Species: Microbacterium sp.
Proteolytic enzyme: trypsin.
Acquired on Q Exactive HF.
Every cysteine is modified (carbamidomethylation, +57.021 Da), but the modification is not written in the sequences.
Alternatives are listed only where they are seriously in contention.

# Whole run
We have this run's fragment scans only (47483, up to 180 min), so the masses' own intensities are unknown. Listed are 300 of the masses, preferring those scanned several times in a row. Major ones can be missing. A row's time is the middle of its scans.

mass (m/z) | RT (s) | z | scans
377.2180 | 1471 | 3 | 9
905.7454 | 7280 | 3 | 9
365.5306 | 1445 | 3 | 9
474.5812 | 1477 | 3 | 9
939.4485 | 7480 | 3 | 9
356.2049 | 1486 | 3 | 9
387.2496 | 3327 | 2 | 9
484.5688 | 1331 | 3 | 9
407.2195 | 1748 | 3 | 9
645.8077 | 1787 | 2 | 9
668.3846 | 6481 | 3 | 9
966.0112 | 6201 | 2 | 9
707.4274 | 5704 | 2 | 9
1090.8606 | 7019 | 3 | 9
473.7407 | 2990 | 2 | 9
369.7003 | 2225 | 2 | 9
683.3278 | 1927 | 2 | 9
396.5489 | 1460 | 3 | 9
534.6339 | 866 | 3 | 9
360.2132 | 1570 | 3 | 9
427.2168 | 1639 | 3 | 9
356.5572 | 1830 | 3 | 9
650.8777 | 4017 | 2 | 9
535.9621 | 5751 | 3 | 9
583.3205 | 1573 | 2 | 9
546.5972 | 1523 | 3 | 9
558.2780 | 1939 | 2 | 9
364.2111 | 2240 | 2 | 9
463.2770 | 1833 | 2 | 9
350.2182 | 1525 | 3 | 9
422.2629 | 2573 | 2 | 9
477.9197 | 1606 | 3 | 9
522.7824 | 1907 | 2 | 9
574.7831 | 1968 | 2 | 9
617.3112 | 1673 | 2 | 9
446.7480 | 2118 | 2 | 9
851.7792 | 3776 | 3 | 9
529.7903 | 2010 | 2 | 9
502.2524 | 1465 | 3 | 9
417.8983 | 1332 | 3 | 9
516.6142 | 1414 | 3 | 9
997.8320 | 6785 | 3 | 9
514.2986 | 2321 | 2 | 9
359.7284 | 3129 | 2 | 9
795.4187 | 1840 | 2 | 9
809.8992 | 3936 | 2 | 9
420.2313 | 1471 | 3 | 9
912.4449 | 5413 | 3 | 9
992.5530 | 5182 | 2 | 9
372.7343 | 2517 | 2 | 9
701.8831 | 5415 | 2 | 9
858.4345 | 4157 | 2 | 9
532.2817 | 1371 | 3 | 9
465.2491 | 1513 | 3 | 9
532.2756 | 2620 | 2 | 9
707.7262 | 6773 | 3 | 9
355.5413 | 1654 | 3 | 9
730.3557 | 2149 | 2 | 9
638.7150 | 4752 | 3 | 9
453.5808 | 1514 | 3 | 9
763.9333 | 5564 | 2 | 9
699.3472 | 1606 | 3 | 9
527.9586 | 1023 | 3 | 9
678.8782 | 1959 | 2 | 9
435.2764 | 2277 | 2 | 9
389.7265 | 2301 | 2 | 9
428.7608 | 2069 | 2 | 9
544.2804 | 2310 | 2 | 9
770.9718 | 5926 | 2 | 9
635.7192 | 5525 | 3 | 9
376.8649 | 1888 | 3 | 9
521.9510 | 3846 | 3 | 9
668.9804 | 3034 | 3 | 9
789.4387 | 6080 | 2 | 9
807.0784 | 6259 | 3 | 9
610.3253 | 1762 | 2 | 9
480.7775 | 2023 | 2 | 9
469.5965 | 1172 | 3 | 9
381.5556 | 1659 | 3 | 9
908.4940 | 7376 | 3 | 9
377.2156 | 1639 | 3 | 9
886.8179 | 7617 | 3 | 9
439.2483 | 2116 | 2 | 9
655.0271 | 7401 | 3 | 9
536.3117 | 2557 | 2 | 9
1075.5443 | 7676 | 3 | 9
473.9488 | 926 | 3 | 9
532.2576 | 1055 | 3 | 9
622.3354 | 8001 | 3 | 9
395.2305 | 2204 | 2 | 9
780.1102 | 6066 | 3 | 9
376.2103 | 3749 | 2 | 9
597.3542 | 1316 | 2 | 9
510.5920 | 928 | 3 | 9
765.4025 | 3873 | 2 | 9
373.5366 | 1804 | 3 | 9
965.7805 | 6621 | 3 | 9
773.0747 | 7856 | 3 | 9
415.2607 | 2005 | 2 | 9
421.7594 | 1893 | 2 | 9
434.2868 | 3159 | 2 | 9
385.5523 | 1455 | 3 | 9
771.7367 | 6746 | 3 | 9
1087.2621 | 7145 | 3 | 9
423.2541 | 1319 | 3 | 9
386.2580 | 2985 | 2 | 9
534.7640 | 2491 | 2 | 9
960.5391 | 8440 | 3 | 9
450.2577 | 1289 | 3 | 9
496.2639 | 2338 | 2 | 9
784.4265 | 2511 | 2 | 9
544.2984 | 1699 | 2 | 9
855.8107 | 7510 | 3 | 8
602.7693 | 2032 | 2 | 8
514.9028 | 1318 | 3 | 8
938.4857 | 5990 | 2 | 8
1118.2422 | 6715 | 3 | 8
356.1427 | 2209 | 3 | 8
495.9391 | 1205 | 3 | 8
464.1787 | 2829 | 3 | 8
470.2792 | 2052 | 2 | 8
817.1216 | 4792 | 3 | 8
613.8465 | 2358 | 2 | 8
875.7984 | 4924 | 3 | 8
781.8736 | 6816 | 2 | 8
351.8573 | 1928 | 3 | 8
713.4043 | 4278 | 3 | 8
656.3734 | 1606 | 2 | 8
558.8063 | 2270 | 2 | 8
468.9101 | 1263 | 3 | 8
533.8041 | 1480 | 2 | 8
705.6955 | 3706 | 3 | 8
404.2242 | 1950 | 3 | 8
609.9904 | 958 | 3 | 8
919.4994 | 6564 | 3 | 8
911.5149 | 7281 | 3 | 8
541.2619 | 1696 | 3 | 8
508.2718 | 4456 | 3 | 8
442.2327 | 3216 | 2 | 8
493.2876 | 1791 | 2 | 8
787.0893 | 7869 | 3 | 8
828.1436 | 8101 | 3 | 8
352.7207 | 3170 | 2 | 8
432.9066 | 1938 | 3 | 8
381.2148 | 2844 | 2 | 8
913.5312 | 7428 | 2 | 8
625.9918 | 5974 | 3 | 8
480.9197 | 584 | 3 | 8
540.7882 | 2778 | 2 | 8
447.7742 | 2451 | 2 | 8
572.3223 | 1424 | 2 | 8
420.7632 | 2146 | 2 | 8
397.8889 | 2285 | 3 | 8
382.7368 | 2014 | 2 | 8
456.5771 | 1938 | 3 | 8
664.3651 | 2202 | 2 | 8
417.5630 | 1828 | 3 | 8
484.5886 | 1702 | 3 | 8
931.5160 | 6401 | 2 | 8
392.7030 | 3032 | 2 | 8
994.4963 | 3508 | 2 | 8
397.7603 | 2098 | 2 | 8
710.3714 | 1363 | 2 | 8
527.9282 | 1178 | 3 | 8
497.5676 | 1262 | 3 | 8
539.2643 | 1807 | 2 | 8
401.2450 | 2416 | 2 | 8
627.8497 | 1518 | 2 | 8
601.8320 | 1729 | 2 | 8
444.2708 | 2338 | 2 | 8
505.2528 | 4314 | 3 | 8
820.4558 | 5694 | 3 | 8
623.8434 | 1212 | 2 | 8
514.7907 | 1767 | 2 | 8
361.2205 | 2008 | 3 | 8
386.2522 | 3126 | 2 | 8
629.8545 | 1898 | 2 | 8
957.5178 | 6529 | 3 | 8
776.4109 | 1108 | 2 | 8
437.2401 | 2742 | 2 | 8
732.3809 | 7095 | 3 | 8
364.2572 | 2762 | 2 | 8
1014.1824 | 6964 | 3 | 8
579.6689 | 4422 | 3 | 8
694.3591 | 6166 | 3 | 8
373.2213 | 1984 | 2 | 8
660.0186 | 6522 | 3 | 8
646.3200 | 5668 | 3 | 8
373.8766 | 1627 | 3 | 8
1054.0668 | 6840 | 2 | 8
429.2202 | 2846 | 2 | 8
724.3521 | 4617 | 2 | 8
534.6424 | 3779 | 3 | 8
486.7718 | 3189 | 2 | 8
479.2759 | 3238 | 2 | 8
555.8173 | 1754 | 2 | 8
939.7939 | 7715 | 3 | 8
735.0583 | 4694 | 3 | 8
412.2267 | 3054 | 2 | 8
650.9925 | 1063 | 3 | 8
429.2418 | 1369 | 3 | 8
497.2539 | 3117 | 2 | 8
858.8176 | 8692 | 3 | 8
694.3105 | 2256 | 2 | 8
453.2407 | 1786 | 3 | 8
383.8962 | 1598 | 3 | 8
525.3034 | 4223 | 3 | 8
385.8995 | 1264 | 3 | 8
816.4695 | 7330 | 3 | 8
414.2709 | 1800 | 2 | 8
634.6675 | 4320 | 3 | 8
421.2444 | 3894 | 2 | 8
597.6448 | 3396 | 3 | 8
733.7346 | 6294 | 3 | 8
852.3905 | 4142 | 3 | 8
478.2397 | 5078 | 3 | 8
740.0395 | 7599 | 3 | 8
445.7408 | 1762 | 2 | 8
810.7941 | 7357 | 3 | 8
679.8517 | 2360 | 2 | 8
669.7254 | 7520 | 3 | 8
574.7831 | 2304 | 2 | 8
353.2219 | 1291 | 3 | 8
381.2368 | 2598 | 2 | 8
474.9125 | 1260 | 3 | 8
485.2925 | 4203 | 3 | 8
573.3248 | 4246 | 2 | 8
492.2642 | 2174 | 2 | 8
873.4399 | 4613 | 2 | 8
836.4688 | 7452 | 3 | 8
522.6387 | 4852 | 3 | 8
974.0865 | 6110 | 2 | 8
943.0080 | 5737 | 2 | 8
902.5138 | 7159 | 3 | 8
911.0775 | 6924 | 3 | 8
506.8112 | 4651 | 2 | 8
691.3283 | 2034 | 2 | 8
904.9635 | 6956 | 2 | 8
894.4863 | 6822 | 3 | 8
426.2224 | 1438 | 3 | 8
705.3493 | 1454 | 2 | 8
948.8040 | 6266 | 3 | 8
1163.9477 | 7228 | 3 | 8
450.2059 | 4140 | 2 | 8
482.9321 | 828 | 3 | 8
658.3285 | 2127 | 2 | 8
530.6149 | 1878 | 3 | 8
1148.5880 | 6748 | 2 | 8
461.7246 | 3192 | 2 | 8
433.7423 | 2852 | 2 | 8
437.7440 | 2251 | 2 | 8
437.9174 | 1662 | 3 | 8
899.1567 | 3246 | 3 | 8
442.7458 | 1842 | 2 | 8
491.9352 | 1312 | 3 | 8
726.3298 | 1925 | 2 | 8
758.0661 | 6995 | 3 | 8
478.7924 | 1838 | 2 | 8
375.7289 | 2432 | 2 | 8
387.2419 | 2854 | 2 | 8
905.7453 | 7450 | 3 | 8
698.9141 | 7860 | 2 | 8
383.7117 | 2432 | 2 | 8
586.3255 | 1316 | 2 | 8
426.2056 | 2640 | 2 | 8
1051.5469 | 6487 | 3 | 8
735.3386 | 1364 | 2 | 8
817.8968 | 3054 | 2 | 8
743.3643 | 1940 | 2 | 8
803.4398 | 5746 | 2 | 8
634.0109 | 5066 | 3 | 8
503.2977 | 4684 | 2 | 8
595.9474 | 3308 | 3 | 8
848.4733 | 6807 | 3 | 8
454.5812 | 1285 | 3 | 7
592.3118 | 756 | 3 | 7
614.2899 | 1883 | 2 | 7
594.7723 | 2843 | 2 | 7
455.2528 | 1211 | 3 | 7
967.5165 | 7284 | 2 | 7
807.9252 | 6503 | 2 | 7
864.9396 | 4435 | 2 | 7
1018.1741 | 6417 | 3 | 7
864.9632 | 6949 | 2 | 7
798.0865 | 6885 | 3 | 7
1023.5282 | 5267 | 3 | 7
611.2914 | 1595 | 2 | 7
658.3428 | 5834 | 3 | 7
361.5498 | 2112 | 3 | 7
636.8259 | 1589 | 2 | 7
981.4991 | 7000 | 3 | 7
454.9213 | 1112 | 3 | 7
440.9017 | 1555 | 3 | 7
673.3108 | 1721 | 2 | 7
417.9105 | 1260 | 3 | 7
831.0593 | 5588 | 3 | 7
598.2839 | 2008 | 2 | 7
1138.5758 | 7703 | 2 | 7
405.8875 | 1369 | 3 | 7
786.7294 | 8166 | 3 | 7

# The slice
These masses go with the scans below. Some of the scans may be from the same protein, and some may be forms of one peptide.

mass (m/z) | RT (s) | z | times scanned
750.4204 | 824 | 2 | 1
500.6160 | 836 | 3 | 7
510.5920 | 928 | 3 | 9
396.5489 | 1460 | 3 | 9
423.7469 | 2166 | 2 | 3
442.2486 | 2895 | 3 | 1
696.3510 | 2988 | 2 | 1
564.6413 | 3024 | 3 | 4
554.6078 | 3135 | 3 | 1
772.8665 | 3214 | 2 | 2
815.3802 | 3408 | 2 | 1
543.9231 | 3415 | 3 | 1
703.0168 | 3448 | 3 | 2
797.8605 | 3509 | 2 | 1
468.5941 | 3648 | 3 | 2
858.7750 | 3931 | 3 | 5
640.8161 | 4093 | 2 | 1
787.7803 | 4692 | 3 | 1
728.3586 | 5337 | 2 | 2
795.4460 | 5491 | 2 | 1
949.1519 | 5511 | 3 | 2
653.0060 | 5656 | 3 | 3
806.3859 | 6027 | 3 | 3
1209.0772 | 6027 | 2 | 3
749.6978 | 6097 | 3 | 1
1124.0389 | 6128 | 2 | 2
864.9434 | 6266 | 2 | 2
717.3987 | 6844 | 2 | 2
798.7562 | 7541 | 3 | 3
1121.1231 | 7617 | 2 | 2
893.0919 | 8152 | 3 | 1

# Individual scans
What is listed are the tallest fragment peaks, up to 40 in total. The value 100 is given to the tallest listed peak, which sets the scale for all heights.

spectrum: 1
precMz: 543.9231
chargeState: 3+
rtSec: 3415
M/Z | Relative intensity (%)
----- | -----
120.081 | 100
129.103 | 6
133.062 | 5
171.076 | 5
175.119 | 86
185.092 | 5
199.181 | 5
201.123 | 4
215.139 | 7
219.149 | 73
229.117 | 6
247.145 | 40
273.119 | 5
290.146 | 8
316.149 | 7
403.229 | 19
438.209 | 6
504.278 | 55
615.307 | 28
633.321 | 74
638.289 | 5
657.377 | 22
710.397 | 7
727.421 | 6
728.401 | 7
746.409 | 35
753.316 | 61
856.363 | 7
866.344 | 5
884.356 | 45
Proposed peptide: AAGHTAEDMLETLDR
Reliability: confident, 99%
Peak labels: 175.119 = y1 | 290.146 = y2 | 403.229 = y3 | 504.278 = y4 | 633.321 = y5 | 746.409 = y6 | 438.209 = b5 | 638.289 = b7 | 753.316 = b8 | 884.356 = b9 | 273.119 = y2-NH3 | 615.307 = y5-H2O | 866.344 = b9-H2O | 856.363 = a9 | 201.123 = int LD-CO | 215.139 = int TL | 229.117 = int LD

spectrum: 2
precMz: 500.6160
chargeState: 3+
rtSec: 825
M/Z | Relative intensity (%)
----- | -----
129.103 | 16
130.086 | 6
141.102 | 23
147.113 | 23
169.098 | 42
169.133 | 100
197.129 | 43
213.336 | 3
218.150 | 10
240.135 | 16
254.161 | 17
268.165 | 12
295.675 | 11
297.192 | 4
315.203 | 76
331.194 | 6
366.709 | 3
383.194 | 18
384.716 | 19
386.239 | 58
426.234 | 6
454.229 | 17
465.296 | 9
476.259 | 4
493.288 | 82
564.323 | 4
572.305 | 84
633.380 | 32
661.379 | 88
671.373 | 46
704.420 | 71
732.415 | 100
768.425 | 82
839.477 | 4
Proposed peptide: PRPAAPAAPVADAPAK
Reliability: probable, 90%
Peak labels: 147.113 = y1 | 218.150 = y2 | 315.203 = y3 | 386.239 = y4 | 572.305 = y6 | 671.373 = y7 | 768.425 = y8 | 384.716 = y8²⁺ | 254.161 = b2 | 493.288 = b5 | 295.675 = b6²⁺ | 661.379 = b7 | 331.194 = b7²⁺ | 732.415 = b8 | 366.709 = b8²⁺ | 129.103 = y1-H2O | 130.086 = y1-NH3 | 297.192 = y3-H2O | 476.259 = b5-NH3 | 465.296 = a5 | 633.380 = a7 | 704.420 = a8 | 141.102 = int PA-CO | 169.098 = int PA | 169.133 = int PV-CO | 197.129 = int PV | 240.135 = int PAA | 268.165 = int APV | 383.194 = int PVAD | 454.229 = int PVADA

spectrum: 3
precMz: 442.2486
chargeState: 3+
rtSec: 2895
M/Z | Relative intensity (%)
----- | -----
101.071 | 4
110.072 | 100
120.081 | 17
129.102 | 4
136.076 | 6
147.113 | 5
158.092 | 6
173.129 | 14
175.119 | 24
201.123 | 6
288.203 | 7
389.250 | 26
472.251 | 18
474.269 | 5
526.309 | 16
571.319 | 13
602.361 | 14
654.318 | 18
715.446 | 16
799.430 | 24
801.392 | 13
Proposed peptide: SLRDVLDHTIR
Reliability: confident, 99%
Peak labels: 175.119 = y1 | 288.203 = y2 | 389.250 = y3 | 526.309 = y4 | 201.123 = b2 | 472.251 = b4 | 571.319 = b5 | 799.430 = b7 | 158.092 = y1-NH3 | 173.129 = a2 | 110.072 = imm(H)

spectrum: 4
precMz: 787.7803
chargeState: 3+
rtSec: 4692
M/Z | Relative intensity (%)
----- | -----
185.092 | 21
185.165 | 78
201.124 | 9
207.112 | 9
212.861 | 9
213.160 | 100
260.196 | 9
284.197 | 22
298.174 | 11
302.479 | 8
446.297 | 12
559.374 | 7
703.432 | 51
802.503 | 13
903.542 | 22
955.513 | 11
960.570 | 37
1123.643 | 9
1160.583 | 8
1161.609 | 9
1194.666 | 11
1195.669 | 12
Proposed peptide: VLAPLTEKESVAYGTVGSLSVLK
Reliability: likely, 70%
Other contenders: VLAPLTDKETVAYGTVGSLSVLK [unlikely, 25%]
Peak labels (first sequence): 260.196 = y2 | 446.297 = y4 | 559.374 = y5 | 703.432 = y7 | 802.503 = y8 | 903.542 = y9 | 960.570 = y10 | 1123.643 = y11 | 1194.666 = y12 | 213.160 = b2 | 284.197 = b3 | 185.165 = a2 | 201.124 = int TV | 1195.669 = y12 13C

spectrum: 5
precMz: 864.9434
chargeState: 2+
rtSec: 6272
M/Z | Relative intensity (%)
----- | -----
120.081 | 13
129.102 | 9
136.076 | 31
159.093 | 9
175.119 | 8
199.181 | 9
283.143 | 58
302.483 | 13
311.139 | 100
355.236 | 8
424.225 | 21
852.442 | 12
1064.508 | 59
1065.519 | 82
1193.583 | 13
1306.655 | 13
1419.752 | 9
Proposed peptide: YFIIQPDLASWGYR
Reliability: probable, 90%
Peak labels: 175.119 = y1 | 852.442 = y7 | 1064.508 = y9 | 311.139 = b2 | 424.225 = b3 | 283.143 = a2 | 355.236 = int IIQ | 120.081 = imm(F) | 136.076 = imm(Y) | 159.093 = imm(W)

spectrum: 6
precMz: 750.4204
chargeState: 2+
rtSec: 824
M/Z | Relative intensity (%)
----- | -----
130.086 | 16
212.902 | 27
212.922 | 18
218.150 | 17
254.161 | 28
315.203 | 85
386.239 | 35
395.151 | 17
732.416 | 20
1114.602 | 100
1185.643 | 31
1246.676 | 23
The same neutral mass as scan 2, at another charge and at about the same time. Shared peaks include scan 2's b2, b8, y2, y3 and y4.
Proposed peptide: PRPAAPAAPVADAPAK
Reliability: probable, 90%
Peak labels: 218.150 = y2 | 315.203 = y3 | 386.239 = y4 | 1246.676 = y14 | 254.161 = b2 | 732.416 = b8 | 1114.602 = b12 | 1185.643 = b13 | 130.086 = y1-NH3

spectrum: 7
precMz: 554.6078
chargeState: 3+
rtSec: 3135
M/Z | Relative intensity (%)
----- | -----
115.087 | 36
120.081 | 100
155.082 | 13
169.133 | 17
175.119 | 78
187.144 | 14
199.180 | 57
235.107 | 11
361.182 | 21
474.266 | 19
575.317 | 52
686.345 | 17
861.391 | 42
Proposed peptide: GLYHFDAGPQTLADR isolated at M+1
Reliability: probable, 90%
Peak labels: 175.119 = y1 | 361.182 = y3 | 474.266 = y4 | 575.317 = y5 | 861.391 = b8 | 686.345 = b13²⁺ | 155.082 = int GP | 120.081 = imm(F)

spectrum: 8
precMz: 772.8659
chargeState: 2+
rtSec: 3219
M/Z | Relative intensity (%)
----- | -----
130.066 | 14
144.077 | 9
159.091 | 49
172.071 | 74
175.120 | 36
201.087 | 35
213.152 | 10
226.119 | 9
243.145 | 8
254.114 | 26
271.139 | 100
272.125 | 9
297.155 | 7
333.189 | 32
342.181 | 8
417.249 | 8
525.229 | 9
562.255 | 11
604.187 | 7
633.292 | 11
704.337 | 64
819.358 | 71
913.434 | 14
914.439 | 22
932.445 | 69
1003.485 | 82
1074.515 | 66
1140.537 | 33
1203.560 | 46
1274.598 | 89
Proposed peptide: NGVAEAAIDAANDASR
Reliability: confident, 99%
Peak labels: 175.120 = y1 | 333.189 = y3 | 562.255 = y5 | 633.292 = y6 | 704.337 = y7 | 819.358 = y8 | 932.445 = y9 | 1003.485 = y10 | 1074.515 = y11 | 1203.560 = y12 | 1274.598 = y13 | 172.071 = b2 | 271.139 = b3 | 342.181 = b4 | 914.439 = y9-H2O | 254.114 = b3-NH3 | 525.229 = b6-NH3 | 144.077 = a2 | 243.145 = a3 | 201.087 = int AE | 272.125 = int AEA

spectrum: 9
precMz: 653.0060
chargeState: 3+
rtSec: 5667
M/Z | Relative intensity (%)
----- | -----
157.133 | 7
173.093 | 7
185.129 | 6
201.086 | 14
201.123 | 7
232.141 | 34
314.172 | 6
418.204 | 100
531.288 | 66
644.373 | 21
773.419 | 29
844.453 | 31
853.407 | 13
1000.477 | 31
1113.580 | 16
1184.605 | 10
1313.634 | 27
Proposed peptide: VEESHTGLFLAEILGEGR
Reliability: probable, 90%
Peak labels: 232.141 = y2 | 418.204 = y4 | 531.288 = y5 | 644.373 = y6 | 773.419 = y7 | 844.453 = y8 | 853.407 = b8 | 1000.477 = b9 | 1184.605 = b11 | 1313.634 = b12 | 314.172 = y6-NH3²⁺ | 201.123 = a2 | 157.133 = int LA-CO | 173.093 = int AE-CO | 185.129 = int LA | 201.086 = int AE

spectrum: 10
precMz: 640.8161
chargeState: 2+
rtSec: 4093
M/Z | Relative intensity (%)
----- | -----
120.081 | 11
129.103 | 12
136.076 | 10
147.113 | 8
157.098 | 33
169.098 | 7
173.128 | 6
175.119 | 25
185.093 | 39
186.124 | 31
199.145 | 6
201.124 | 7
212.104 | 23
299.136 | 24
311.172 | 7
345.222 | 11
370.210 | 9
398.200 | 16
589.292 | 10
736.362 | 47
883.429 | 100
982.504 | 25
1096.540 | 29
Proposed peptide: SPNVFFEDVAR
Reliability: confident, 99%
Peak labels: 175.119 = y1 | 345.222 = y3 | 589.292 = y5 | 736.362 = y6 | 883.429 = y7 | 982.504 = y8 | 1096.540 = y9 | 185.093 = b2 | 299.136 = b3 | 398.200 = b4 | 157.098 = a2 | 370.210 = a4 | 212.104 = int PN | 311.172 = int PNV | 120.081 = imm(F)

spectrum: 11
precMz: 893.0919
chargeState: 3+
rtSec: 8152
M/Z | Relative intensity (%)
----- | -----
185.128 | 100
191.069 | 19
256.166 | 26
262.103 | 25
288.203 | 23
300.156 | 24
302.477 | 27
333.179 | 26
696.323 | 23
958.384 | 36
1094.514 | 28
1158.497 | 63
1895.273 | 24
Proposed peptide: ALAEFLFDDEAALISLDM(+15.99)SEFGEK
Reliability: probable, 90%
Peak labels: 333.179 = y3 | 696.323 = y6 | 958.384 = y8 | 1158.497 = y10 | 185.128 = b2 | 256.166 = b3

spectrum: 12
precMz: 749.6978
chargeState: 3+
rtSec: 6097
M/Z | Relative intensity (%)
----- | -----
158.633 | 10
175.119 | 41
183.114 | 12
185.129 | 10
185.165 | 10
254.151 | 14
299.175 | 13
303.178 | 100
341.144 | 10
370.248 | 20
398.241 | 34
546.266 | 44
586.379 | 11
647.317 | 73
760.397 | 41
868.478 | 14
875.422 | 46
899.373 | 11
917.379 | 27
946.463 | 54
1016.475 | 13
Proposed peptide: TGTAEADEAAVTALADLTGADQR
Reliability: probable, 90%
Peak labels: 175.119 = y1 | 303.178 = y2 | 546.266 = y5 | 647.317 = y6 | 760.397 = y7 | 875.422 = y8 | 946.463 = y9 | 917.379 = b10 | 899.373 = b10-H2O | 185.129 = int AL

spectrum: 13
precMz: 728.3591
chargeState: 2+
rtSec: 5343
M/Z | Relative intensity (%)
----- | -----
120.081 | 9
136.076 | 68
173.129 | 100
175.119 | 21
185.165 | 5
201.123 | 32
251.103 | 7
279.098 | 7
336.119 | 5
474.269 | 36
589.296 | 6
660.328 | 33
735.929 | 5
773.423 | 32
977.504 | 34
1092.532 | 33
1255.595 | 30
Proposed peptide: SIYDGFLADGLER
Reliability: confident, 99%
Peak labels: 175.119 = y1 | 474.269 = y4 | 589.296 = y5 | 660.328 = y6 | 773.423 = y7 | 977.504 = y9 | 1092.532 = y10 | 1255.595 = y11 | 201.123 = b2 | 173.129 = a2 | 251.103 = int YD-CO | 279.098 = int YD | 336.119 = int YDG | 120.081 = imm(F) | 136.076 = imm(Y)

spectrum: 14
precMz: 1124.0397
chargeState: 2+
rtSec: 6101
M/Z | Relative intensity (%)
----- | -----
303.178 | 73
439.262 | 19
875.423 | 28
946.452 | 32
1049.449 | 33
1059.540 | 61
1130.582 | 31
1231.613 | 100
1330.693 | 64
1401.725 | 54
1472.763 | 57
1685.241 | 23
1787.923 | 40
Same neutral mass as scan 12, in a different charge state and at about the same time. Recurring here: that scan's y2, y8 and y9.
Proposed peptide: TGTAEADEAAVTALADLTGADQR
Reliability: probable, 90%
Peak labels: 303.178 = y2 | 875.423 = y8 | 946.452 = y9 | 1059.540 = y10 | 1130.582 = y11 | 1231.613 = y12 | 1330.693 = y13 | 1401.725 = y14 | 1472.763 = y15

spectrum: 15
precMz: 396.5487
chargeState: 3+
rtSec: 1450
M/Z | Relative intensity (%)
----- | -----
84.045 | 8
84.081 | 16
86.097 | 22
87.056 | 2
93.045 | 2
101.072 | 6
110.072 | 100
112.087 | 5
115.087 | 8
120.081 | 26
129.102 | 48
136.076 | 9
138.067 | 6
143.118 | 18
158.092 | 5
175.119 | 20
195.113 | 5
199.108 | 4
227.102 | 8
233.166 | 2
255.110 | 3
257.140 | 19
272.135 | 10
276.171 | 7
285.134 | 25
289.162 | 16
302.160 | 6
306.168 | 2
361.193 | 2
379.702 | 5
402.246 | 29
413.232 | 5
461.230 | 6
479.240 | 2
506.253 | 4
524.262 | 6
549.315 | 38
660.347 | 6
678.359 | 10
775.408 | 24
Proposed peptide: HFKPEFLNR
Reliability: confident, 99%
Peak labels: 175.119 = y1 | 289.162 = y2 | 402.246 = y3 | 549.315 = y4 | 678.359 = y5 | 775.408 = y6 | 285.134 = b2 | 413.232 = b3 | 158.092 = y1-NH3 | 272.135 = y2-NH3 | 660.347 = y5-H2O | 257.140 = a2 | 199.108 = int PE-CO | 227.102 = int PE | 276.171 = int FK | 84.045 = imm(E-H2O) | 84.081 = imm(K-NH3) | 86.097 = imm(L/I) | 87.056 = imm(N) | 110.072 = imm(H) | 112.087 = imm(R-NH3) | 120.081 = imm(F)

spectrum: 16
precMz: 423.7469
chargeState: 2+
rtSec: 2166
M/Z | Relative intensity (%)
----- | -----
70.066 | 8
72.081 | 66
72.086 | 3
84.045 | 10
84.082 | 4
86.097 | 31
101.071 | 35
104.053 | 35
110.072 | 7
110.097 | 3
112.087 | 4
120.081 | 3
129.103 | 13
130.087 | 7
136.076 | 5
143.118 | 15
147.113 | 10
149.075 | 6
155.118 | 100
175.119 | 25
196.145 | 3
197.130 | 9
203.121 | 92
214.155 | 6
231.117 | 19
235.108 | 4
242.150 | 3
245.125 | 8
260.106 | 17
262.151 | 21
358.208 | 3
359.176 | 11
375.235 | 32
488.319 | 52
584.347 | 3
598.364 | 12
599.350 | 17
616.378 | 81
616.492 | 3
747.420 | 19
Proposed peptide: VMQILSR
Reliability: confident, 99%
Peak labels: 175.119 = y1 | 262.151 = y2 | 375.235 = y3 | 488.319 = y4 | 616.378 = y5 | 747.420 = y6 | 231.117 = b2 | 359.176 = b3 | 245.125 = y2-NH3 | 358.208 = y3-NH3 | 598.364 = y5-H2O | 599.350 = y5-NH3 | 203.121 = a2 | 214.155 = int QI-CO | 242.150 = int QI | 260.106 = int MQ | 72.081 = imm(V) | 84.045 = imm(Q-NH3) | 86.097 = imm(L/I) | 101.071 = imm(Q) | 104.053 = imm(M) | 112.087 = imm(R-NH3)

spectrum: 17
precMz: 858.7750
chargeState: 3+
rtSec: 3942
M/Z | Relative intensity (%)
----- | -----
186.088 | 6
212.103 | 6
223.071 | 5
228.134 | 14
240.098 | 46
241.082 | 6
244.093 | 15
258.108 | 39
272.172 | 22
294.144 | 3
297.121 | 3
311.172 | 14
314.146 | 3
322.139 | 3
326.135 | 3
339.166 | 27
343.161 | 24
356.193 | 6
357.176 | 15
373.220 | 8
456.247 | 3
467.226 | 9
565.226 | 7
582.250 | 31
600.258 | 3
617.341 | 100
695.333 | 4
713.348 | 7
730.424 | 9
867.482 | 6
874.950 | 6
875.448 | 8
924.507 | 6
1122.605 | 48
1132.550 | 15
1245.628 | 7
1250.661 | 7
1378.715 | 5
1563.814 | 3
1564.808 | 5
Proposed peptide: EQVQDIIGQGQQQPTGHIPFTPR
Reliability: confident, 99%
Peak labels: 272.172 = y2 | 373.220 = y3 | 617.341 = y5 | 730.424 = y6 | 867.482 = y7 | 924.507 = y8 | 1122.605 = y10 | 1250.661 = y11 | 1378.715 = y12 | 1563.814 = y14 | 874.950 = y16²⁺ | 258.108 = b2 | 357.176 = b3 | 600.258 = b5 | 713.348 = b6 | 356.193 = y3-NH3 | 240.098 = b2-H2O | 241.082 = b2-NH3 | 339.166 = b3-H2O | 467.226 = b4-H2O | 582.250 = b5-H2O | 695.333 = b6-H2O | 186.088 = int GQ | 228.134 = int QV | 244.093 = int QD | 314.146 = int QGQ | 343.161 = int VQD | 456.247 = int VQDI | 875.448 = y16²⁺ 13C | 1564.808 = y14 13C

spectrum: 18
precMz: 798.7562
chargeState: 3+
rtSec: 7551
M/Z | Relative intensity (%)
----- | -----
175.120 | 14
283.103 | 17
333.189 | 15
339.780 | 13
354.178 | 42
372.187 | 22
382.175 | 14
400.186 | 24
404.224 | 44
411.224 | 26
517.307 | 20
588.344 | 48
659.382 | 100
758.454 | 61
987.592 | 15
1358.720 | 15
Proposed peptide: EGGGVPAIELIENEDIVAALASAR
Reliability: probable, 90%
Peak labels: 175.120 = y1 | 333.189 = y3 | 404.224 = y4 | 517.307 = y5 | 588.344 = y6 | 659.382 = y7 | 758.454 = y8 | 400.186 = b5 | 283.103 = b4-H2O | 382.175 = b5-H2O | 372.187 = a5 | 411.224 = int PAIE

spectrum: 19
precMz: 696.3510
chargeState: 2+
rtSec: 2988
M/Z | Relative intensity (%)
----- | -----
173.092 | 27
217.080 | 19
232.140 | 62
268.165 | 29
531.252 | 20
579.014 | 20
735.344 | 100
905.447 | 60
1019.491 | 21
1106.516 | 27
Proposed peptide: ATISNGIGFSPDGR
Reliability: confident, 99%
Peak labels: 232.140 = y2 | 531.252 = y5 | 735.344 = y7 | 905.447 = y9 | 1019.491 = y10 | 1106.516 = y11 | 173.092 = b2 | 268.165 = b3-H2O

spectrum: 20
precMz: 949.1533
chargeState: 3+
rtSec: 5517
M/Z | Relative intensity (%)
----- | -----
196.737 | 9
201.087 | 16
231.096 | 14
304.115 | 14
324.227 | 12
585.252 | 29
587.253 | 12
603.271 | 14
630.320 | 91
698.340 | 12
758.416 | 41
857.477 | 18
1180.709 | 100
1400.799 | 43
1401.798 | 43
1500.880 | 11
Proposed peptide: GLSDTEIAEEAETVGYPLLVKPSAGGGGK
Reliability: possible, 60%
Peak labels: 630.320 = y8 | 758.416 = y9 | 857.477 = y10 | 1180.709 = y13 | 1400.799 = y15 | 603.271 = b6 | 585.252 = b6-H2O | 698.340 = b7-H2O | 201.087 = int AE | 231.096 = int TE | 304.115 = int SDT | 324.227 = int PLL | 1401.798 = y15 13C

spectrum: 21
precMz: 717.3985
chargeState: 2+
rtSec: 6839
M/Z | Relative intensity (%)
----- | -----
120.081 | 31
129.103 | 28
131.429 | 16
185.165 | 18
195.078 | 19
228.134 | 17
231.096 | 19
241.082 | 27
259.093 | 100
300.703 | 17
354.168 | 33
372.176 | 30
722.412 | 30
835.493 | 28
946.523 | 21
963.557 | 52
Proposed peptide: EELVQIVDLFTK
Reliability: probable, 90%
Peak labels: 722.412 = y6 | 835.493 = y7 | 963.557 = y8 | 259.093 = b2 | 372.176 = b3 | 129.103 = y1-H2O | 946.523 = y8-NH3 | 241.082 = b2-H2O | 354.168 = b3-H2O | 231.096 = a2 | 228.134 = int VQ | 120.081 = imm(F)

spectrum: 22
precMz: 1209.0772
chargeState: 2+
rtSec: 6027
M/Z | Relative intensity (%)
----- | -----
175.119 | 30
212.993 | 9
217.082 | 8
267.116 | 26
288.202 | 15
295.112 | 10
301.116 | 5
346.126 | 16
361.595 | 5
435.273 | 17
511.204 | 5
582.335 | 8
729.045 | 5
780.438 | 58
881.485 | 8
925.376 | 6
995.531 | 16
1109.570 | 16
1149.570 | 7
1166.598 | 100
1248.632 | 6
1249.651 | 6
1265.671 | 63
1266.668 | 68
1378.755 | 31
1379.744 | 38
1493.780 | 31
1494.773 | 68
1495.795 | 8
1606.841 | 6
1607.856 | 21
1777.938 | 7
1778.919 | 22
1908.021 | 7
Proposed peptide: MYSEEGNLDIVGNNTPTFFLR
Reliability: confident, 99%
Peak labels: 175.119 = y1 | 288.202 = y2 | 435.273 = y3 | 582.335 = y4 | 780.438 = y6 | 881.485 = y7 | 995.531 = y8 | 1109.570 = y9 | 1166.598 = y10 | 1265.671 = y11 | 1378.755 = y12 | 1493.780 = y13 | 1606.841 = y14 | 1777.938 = y16 | 295.112 = b2 | 1149.570 = y10-NH3 | 1248.632 = y11-NH3 | 267.116 = a2 | 217.082 = int SE | 301.116 = int EGN | 346.126 = int SEE | 1266.668 = y11 13C

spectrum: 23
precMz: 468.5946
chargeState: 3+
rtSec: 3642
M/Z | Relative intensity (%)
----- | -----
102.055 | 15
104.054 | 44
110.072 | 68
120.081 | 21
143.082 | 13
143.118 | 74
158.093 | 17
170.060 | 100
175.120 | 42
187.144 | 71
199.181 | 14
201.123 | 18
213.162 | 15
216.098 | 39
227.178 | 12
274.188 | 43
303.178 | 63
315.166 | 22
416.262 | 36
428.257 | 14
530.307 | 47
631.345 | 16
Proposed peptide: NTVIIMTTNLGAR
Reliability: confident, 99%
Peak labels: 175.120 = y1 | 303.178 = y3 | 416.262 = y4 | 530.307 = y5 | 631.345 = y6 | 216.098 = b2 | 315.166 = b3 | 158.093 = y1-NH3 | 201.123 = int TV | 213.162 = int VI | 104.054 = imm(M)

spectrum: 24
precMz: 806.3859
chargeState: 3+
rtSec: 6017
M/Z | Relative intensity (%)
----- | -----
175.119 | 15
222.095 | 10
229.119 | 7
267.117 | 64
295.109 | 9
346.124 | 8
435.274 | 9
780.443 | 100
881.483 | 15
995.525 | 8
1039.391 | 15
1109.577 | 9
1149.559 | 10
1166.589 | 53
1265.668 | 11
The same neutral mass as scan 22, in a different charge state and at about the same time. Recurring here: that scan's y1, y3, y6, y7, y8, y9, y10 and y11.
Proposed peptide: MYSEEGNLDIVGNNTPTFFLR
Reliability: confident, 99%
Peak labels: 175.119 = y1 | 435.274 = y3 | 780.443 = y6 | 881.483 = y7 | 995.525 = y8 | 1109.577 = y9 | 1166.589 = y10 | 1265.668 = y11 | 295.109 = b2 | 1039.391 = b9 | 1149.559 = y10-NH3 | 267.117 = a2 | 229.119 = int LD | 346.124 = int SEE

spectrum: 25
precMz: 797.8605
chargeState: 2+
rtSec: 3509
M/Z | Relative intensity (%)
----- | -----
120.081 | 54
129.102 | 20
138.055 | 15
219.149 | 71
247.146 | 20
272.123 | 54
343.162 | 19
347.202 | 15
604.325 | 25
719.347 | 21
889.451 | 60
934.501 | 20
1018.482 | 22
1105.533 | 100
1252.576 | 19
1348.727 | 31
Proposed peptide: GDVAM(+15.99)SEGLDWATAR
Reliability: confident, 99%
Peak labels: 347.202 = y3 | 604.325 = y5 | 719.347 = y6 | 889.451 = y8 | 1018.482 = y9 | 1105.533 = y10 | 1252.576 = y11 | 272.123 = b3 | 343.162 = b4

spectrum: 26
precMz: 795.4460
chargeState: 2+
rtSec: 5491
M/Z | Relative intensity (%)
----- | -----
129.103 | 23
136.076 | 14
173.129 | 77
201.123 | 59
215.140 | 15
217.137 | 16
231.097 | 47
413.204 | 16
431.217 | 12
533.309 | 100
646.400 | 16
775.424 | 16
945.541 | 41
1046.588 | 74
Proposed peptide: TVTELTGIEIPFAAK
Reliability: confident, 99%
Peak labels: 533.309 = y5 | 945.541 = y9 | 1046.588 = y10 | 201.123 = b2 | 431.217 = b4 | 129.103 = y1-H2O | 413.204 = b4-H2O | 173.129 = a2 | 215.140 = int LT | 231.097 = int TE

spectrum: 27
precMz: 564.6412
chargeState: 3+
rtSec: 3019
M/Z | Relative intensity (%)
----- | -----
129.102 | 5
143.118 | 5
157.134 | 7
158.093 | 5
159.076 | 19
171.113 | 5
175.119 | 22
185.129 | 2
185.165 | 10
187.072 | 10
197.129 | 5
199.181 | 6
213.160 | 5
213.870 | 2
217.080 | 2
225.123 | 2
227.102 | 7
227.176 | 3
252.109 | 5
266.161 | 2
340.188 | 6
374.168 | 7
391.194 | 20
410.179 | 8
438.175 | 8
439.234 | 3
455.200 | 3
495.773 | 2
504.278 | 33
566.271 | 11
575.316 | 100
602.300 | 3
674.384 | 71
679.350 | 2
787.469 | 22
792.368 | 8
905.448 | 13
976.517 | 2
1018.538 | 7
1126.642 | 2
Proposed peptide: DANHKPELLVALSER
Reliability: confident, 98%
Peak labels: 175.119 = y1 | 391.194 = y3 | 504.278 = y4 | 575.316 = y5 | 674.384 = y6 | 787.469 = y7 | 1126.642 = y10 | 187.072 = b2 | 438.175 = b4 | 566.271 = b5 | 792.368 = b7 | 905.448 = b8 | 1018.538 = b9 | 158.093 = y1-NH3 | 374.168 = y3-NH3 | 159.076 = a2 | 410.179 = a4 | 143.118 = int VA-CO | 157.134 = int AL-CO | 171.113 = int VA | 185.129 = int AL | 185.165 = int LV-CO | 199.181 = int LL-CO | 213.160 = int LV | 217.080 = int SE | 227.102 = int PE | 227.176 = int LL | 252.109 = int NH | 266.161 = int HK | 340.188 = int PEL

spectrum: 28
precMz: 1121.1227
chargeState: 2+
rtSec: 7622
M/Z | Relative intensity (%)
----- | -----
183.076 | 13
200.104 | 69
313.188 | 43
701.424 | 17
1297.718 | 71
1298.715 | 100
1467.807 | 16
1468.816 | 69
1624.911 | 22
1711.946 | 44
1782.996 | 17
Proposed peptide: AQLFASGVGLPWALEAQELLK
Reliability: probable, 90%
Peak labels: 701.424 = y6 | 1297.718 = y11 | 1467.807 = y13 | 200.104 = b2 | 313.188 = b3 | 183.076 = b2-NH3 | 1298.715 = y11 13C

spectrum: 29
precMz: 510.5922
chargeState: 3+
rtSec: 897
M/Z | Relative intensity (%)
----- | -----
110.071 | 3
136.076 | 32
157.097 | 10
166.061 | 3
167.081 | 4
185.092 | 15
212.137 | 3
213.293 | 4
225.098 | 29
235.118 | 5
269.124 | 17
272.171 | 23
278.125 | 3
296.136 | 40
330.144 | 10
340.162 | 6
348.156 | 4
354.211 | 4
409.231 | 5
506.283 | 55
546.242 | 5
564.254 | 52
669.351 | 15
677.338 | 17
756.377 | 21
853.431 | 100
Proposed peptide: SHAPNGIPSYPHPR
Reliability: confident, 99%
Peak labels: 272.171 = y2 | 409.231 = y3 | 506.283 = y4 | 669.351 = y5 | 756.377 = y6 | 853.431 = y7 | 225.098 = b2 | 296.136 = b3 | 564.254 = b6 | 677.338 = b7 | 278.125 = b3-H2O | 546.242 = b6-H2O | 157.097 = int PS-CO | 167.081 = int PS-H2O | 185.092 = int PS | 235.118 = int PH | 269.124 = int PNG | 330.144 = int PSY-H2O | 340.162 = int APNG | 348.156 = int PSY | 110.071 = imm(H) | 136.076 = imm(Y)

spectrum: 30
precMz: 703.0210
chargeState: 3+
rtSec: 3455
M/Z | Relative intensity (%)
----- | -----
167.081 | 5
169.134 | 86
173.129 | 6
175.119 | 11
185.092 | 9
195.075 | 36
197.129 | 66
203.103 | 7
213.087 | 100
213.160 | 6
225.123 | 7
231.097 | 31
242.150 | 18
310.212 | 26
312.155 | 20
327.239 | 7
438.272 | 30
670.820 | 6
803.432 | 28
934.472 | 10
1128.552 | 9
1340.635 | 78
Proposed peptide: ETVPVLQPDGHMVATEVER
Reliability: probable, 90%
Peak labels: 175.119 = y1 | 803.432 = y7 | 934.472 = y8 | 1128.552 = y10 | 1340.635 = y12 | 670.820 = y12²⁺ | 231.097 = b2 | 213.087 = b2-H2O | 312.155 = b3-H2O | 203.103 = a2 | 169.134 = int VP-CO | 197.129 = int VP | 213.160 = int VL | 242.150 = int LQ | 310.212 = int PVL | 438.272 = int PVLQ

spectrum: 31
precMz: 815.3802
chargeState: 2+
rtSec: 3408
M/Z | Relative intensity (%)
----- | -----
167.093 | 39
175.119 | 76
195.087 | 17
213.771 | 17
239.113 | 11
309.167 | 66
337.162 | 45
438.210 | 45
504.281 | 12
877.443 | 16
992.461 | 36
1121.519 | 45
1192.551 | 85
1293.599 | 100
The same neutral mass as scan 1, at another charge and at about the same time. Recurring here: that scan's b5, y1 and y4.
Proposed peptide: AAGHTAEDMLETLDR
Reliability: confident, 99%
Peak labels: 175.119 = y1 | 504.281 = y4 | 877.443 = y7 | 992.461 = y8 | 1121.519 = y9 | 1192.551 = y10 | 1293.599 = y11 | 337.162 = b4 | 438.210 = b5 | 309.167 = a4 | 167.093 = int GH-CO | 195.087 = int GH | 239.113 = int HT

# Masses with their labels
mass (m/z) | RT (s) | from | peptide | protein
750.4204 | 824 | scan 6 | PRPAAPAAPVADAPAK | -
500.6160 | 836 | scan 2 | PRPAAPAAPVADAPAK | -
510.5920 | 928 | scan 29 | SHAPNGIPSYPHPR | -
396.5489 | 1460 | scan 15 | HFKPEFLNR | ATP-dependent Clp protease ATP-binding subunit (A0AAJ5VA97)
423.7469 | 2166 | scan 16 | VMQILSR | ATP-dependent Clp protease ATP-binding subunit (A0AAJ5VA97)
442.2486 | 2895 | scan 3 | SLRDVLDHTIR | Magnesium and cobalt transport protein CorA (A0ACD4B5Y4)
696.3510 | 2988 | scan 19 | ATISNGIGFSPDGR | -
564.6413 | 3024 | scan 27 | DANHKPELLVALSER | -
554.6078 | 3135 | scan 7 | GLYHFDAGPQTLADR isolated at M+1 | -
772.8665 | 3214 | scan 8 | NGVAEAAIDAANDASR | Glucose-6-phosphate dehydrogenase assembly protein OpcA (A0ACD4BA87)
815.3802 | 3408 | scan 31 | AAGHTAEDMLETLDR | DEAD/DEAH box helicase (A0ACD4B3P9)
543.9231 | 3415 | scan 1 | AAGHTAEDMLETLDR | DEAD/DEAH box helicase (A0ACD4B3P9)
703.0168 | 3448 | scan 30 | ETVPVLQPDGHMVATEVER | -
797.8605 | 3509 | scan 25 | GDVAM(+15.99)SEGLDWATAR | -
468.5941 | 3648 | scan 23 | NTVIIMTTNLGAR | ATP-dependent Clp protease ATP-binding subunit (A0AAJ5VA97)
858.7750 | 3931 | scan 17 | EQVQDIIGQGQQQPTGHIPFTPR | ATP-dependent Clp protease ATP-binding subunit (A0AAJ5VA97)
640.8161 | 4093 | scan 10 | SPNVFFEDVAR | Aldehyde dehydrogenase (A0AAD3ZXC4)
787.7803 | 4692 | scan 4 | VLAPLTEKESVAYGTVGSLSVLK (uncertain) | -
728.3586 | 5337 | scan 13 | SIYDGFLADGLER | Aldehyde dehydrogenase (A0AAD3ZXC4)
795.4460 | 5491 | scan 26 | TVTELTGIEIPFAAK | -
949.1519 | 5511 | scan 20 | GLSDTEIAEEAETVGYPLLVKPSAGGGGK (uncertain) | -
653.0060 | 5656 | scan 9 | VEESHTGLFLAEILGEGR | -
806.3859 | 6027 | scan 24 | MYSEEGNLDIVGNNTPTFFLR | -
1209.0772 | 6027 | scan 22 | MYSEEGNLDIVGNNTPTFFLR | -
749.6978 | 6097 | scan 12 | TGTAEADEAAVTALADLTGADQR | -
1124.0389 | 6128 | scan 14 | TGTAEADEAAVTALADLTGADQR | -
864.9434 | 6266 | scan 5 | YFIIQPDLASWGYR | -
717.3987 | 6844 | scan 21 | EELVQIVDLFTK | ATP-dependent Clp protease ATP-binding subunit (A0AAJ5VA97)
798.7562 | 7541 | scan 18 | EGGGVPAIELIENEDIVAALASAR | -
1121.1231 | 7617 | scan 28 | AQLFASGVGLPWALEAQELLK | -
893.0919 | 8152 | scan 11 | ALAEFLFDDEAALISLDM(+15.99)SEFGEK | ATP-dependent Clp protease ATP-binding subunit (A0AAJ5VA97)

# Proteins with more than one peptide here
- Scans 10 and 13: 2 peptides of Aldehyde dehydrogenase (F6W70_17050, A0AAD3ZXC4, Microbacterium maritypicum). These scans cover residues 276-286 and 322-334 of its 516 residues.
- Scans 11, 15, 16, 17, 21 and 23: 6 peptides of ATP-dependent Clp protease ATP-binding subunit (PWF71_14845, A0AAJ5VA97, Microbacterium maritypicum). These scans cover residues 61-83, 200-206, 565-588, 659-671, 704-712 and 725-736 of its 844 residues.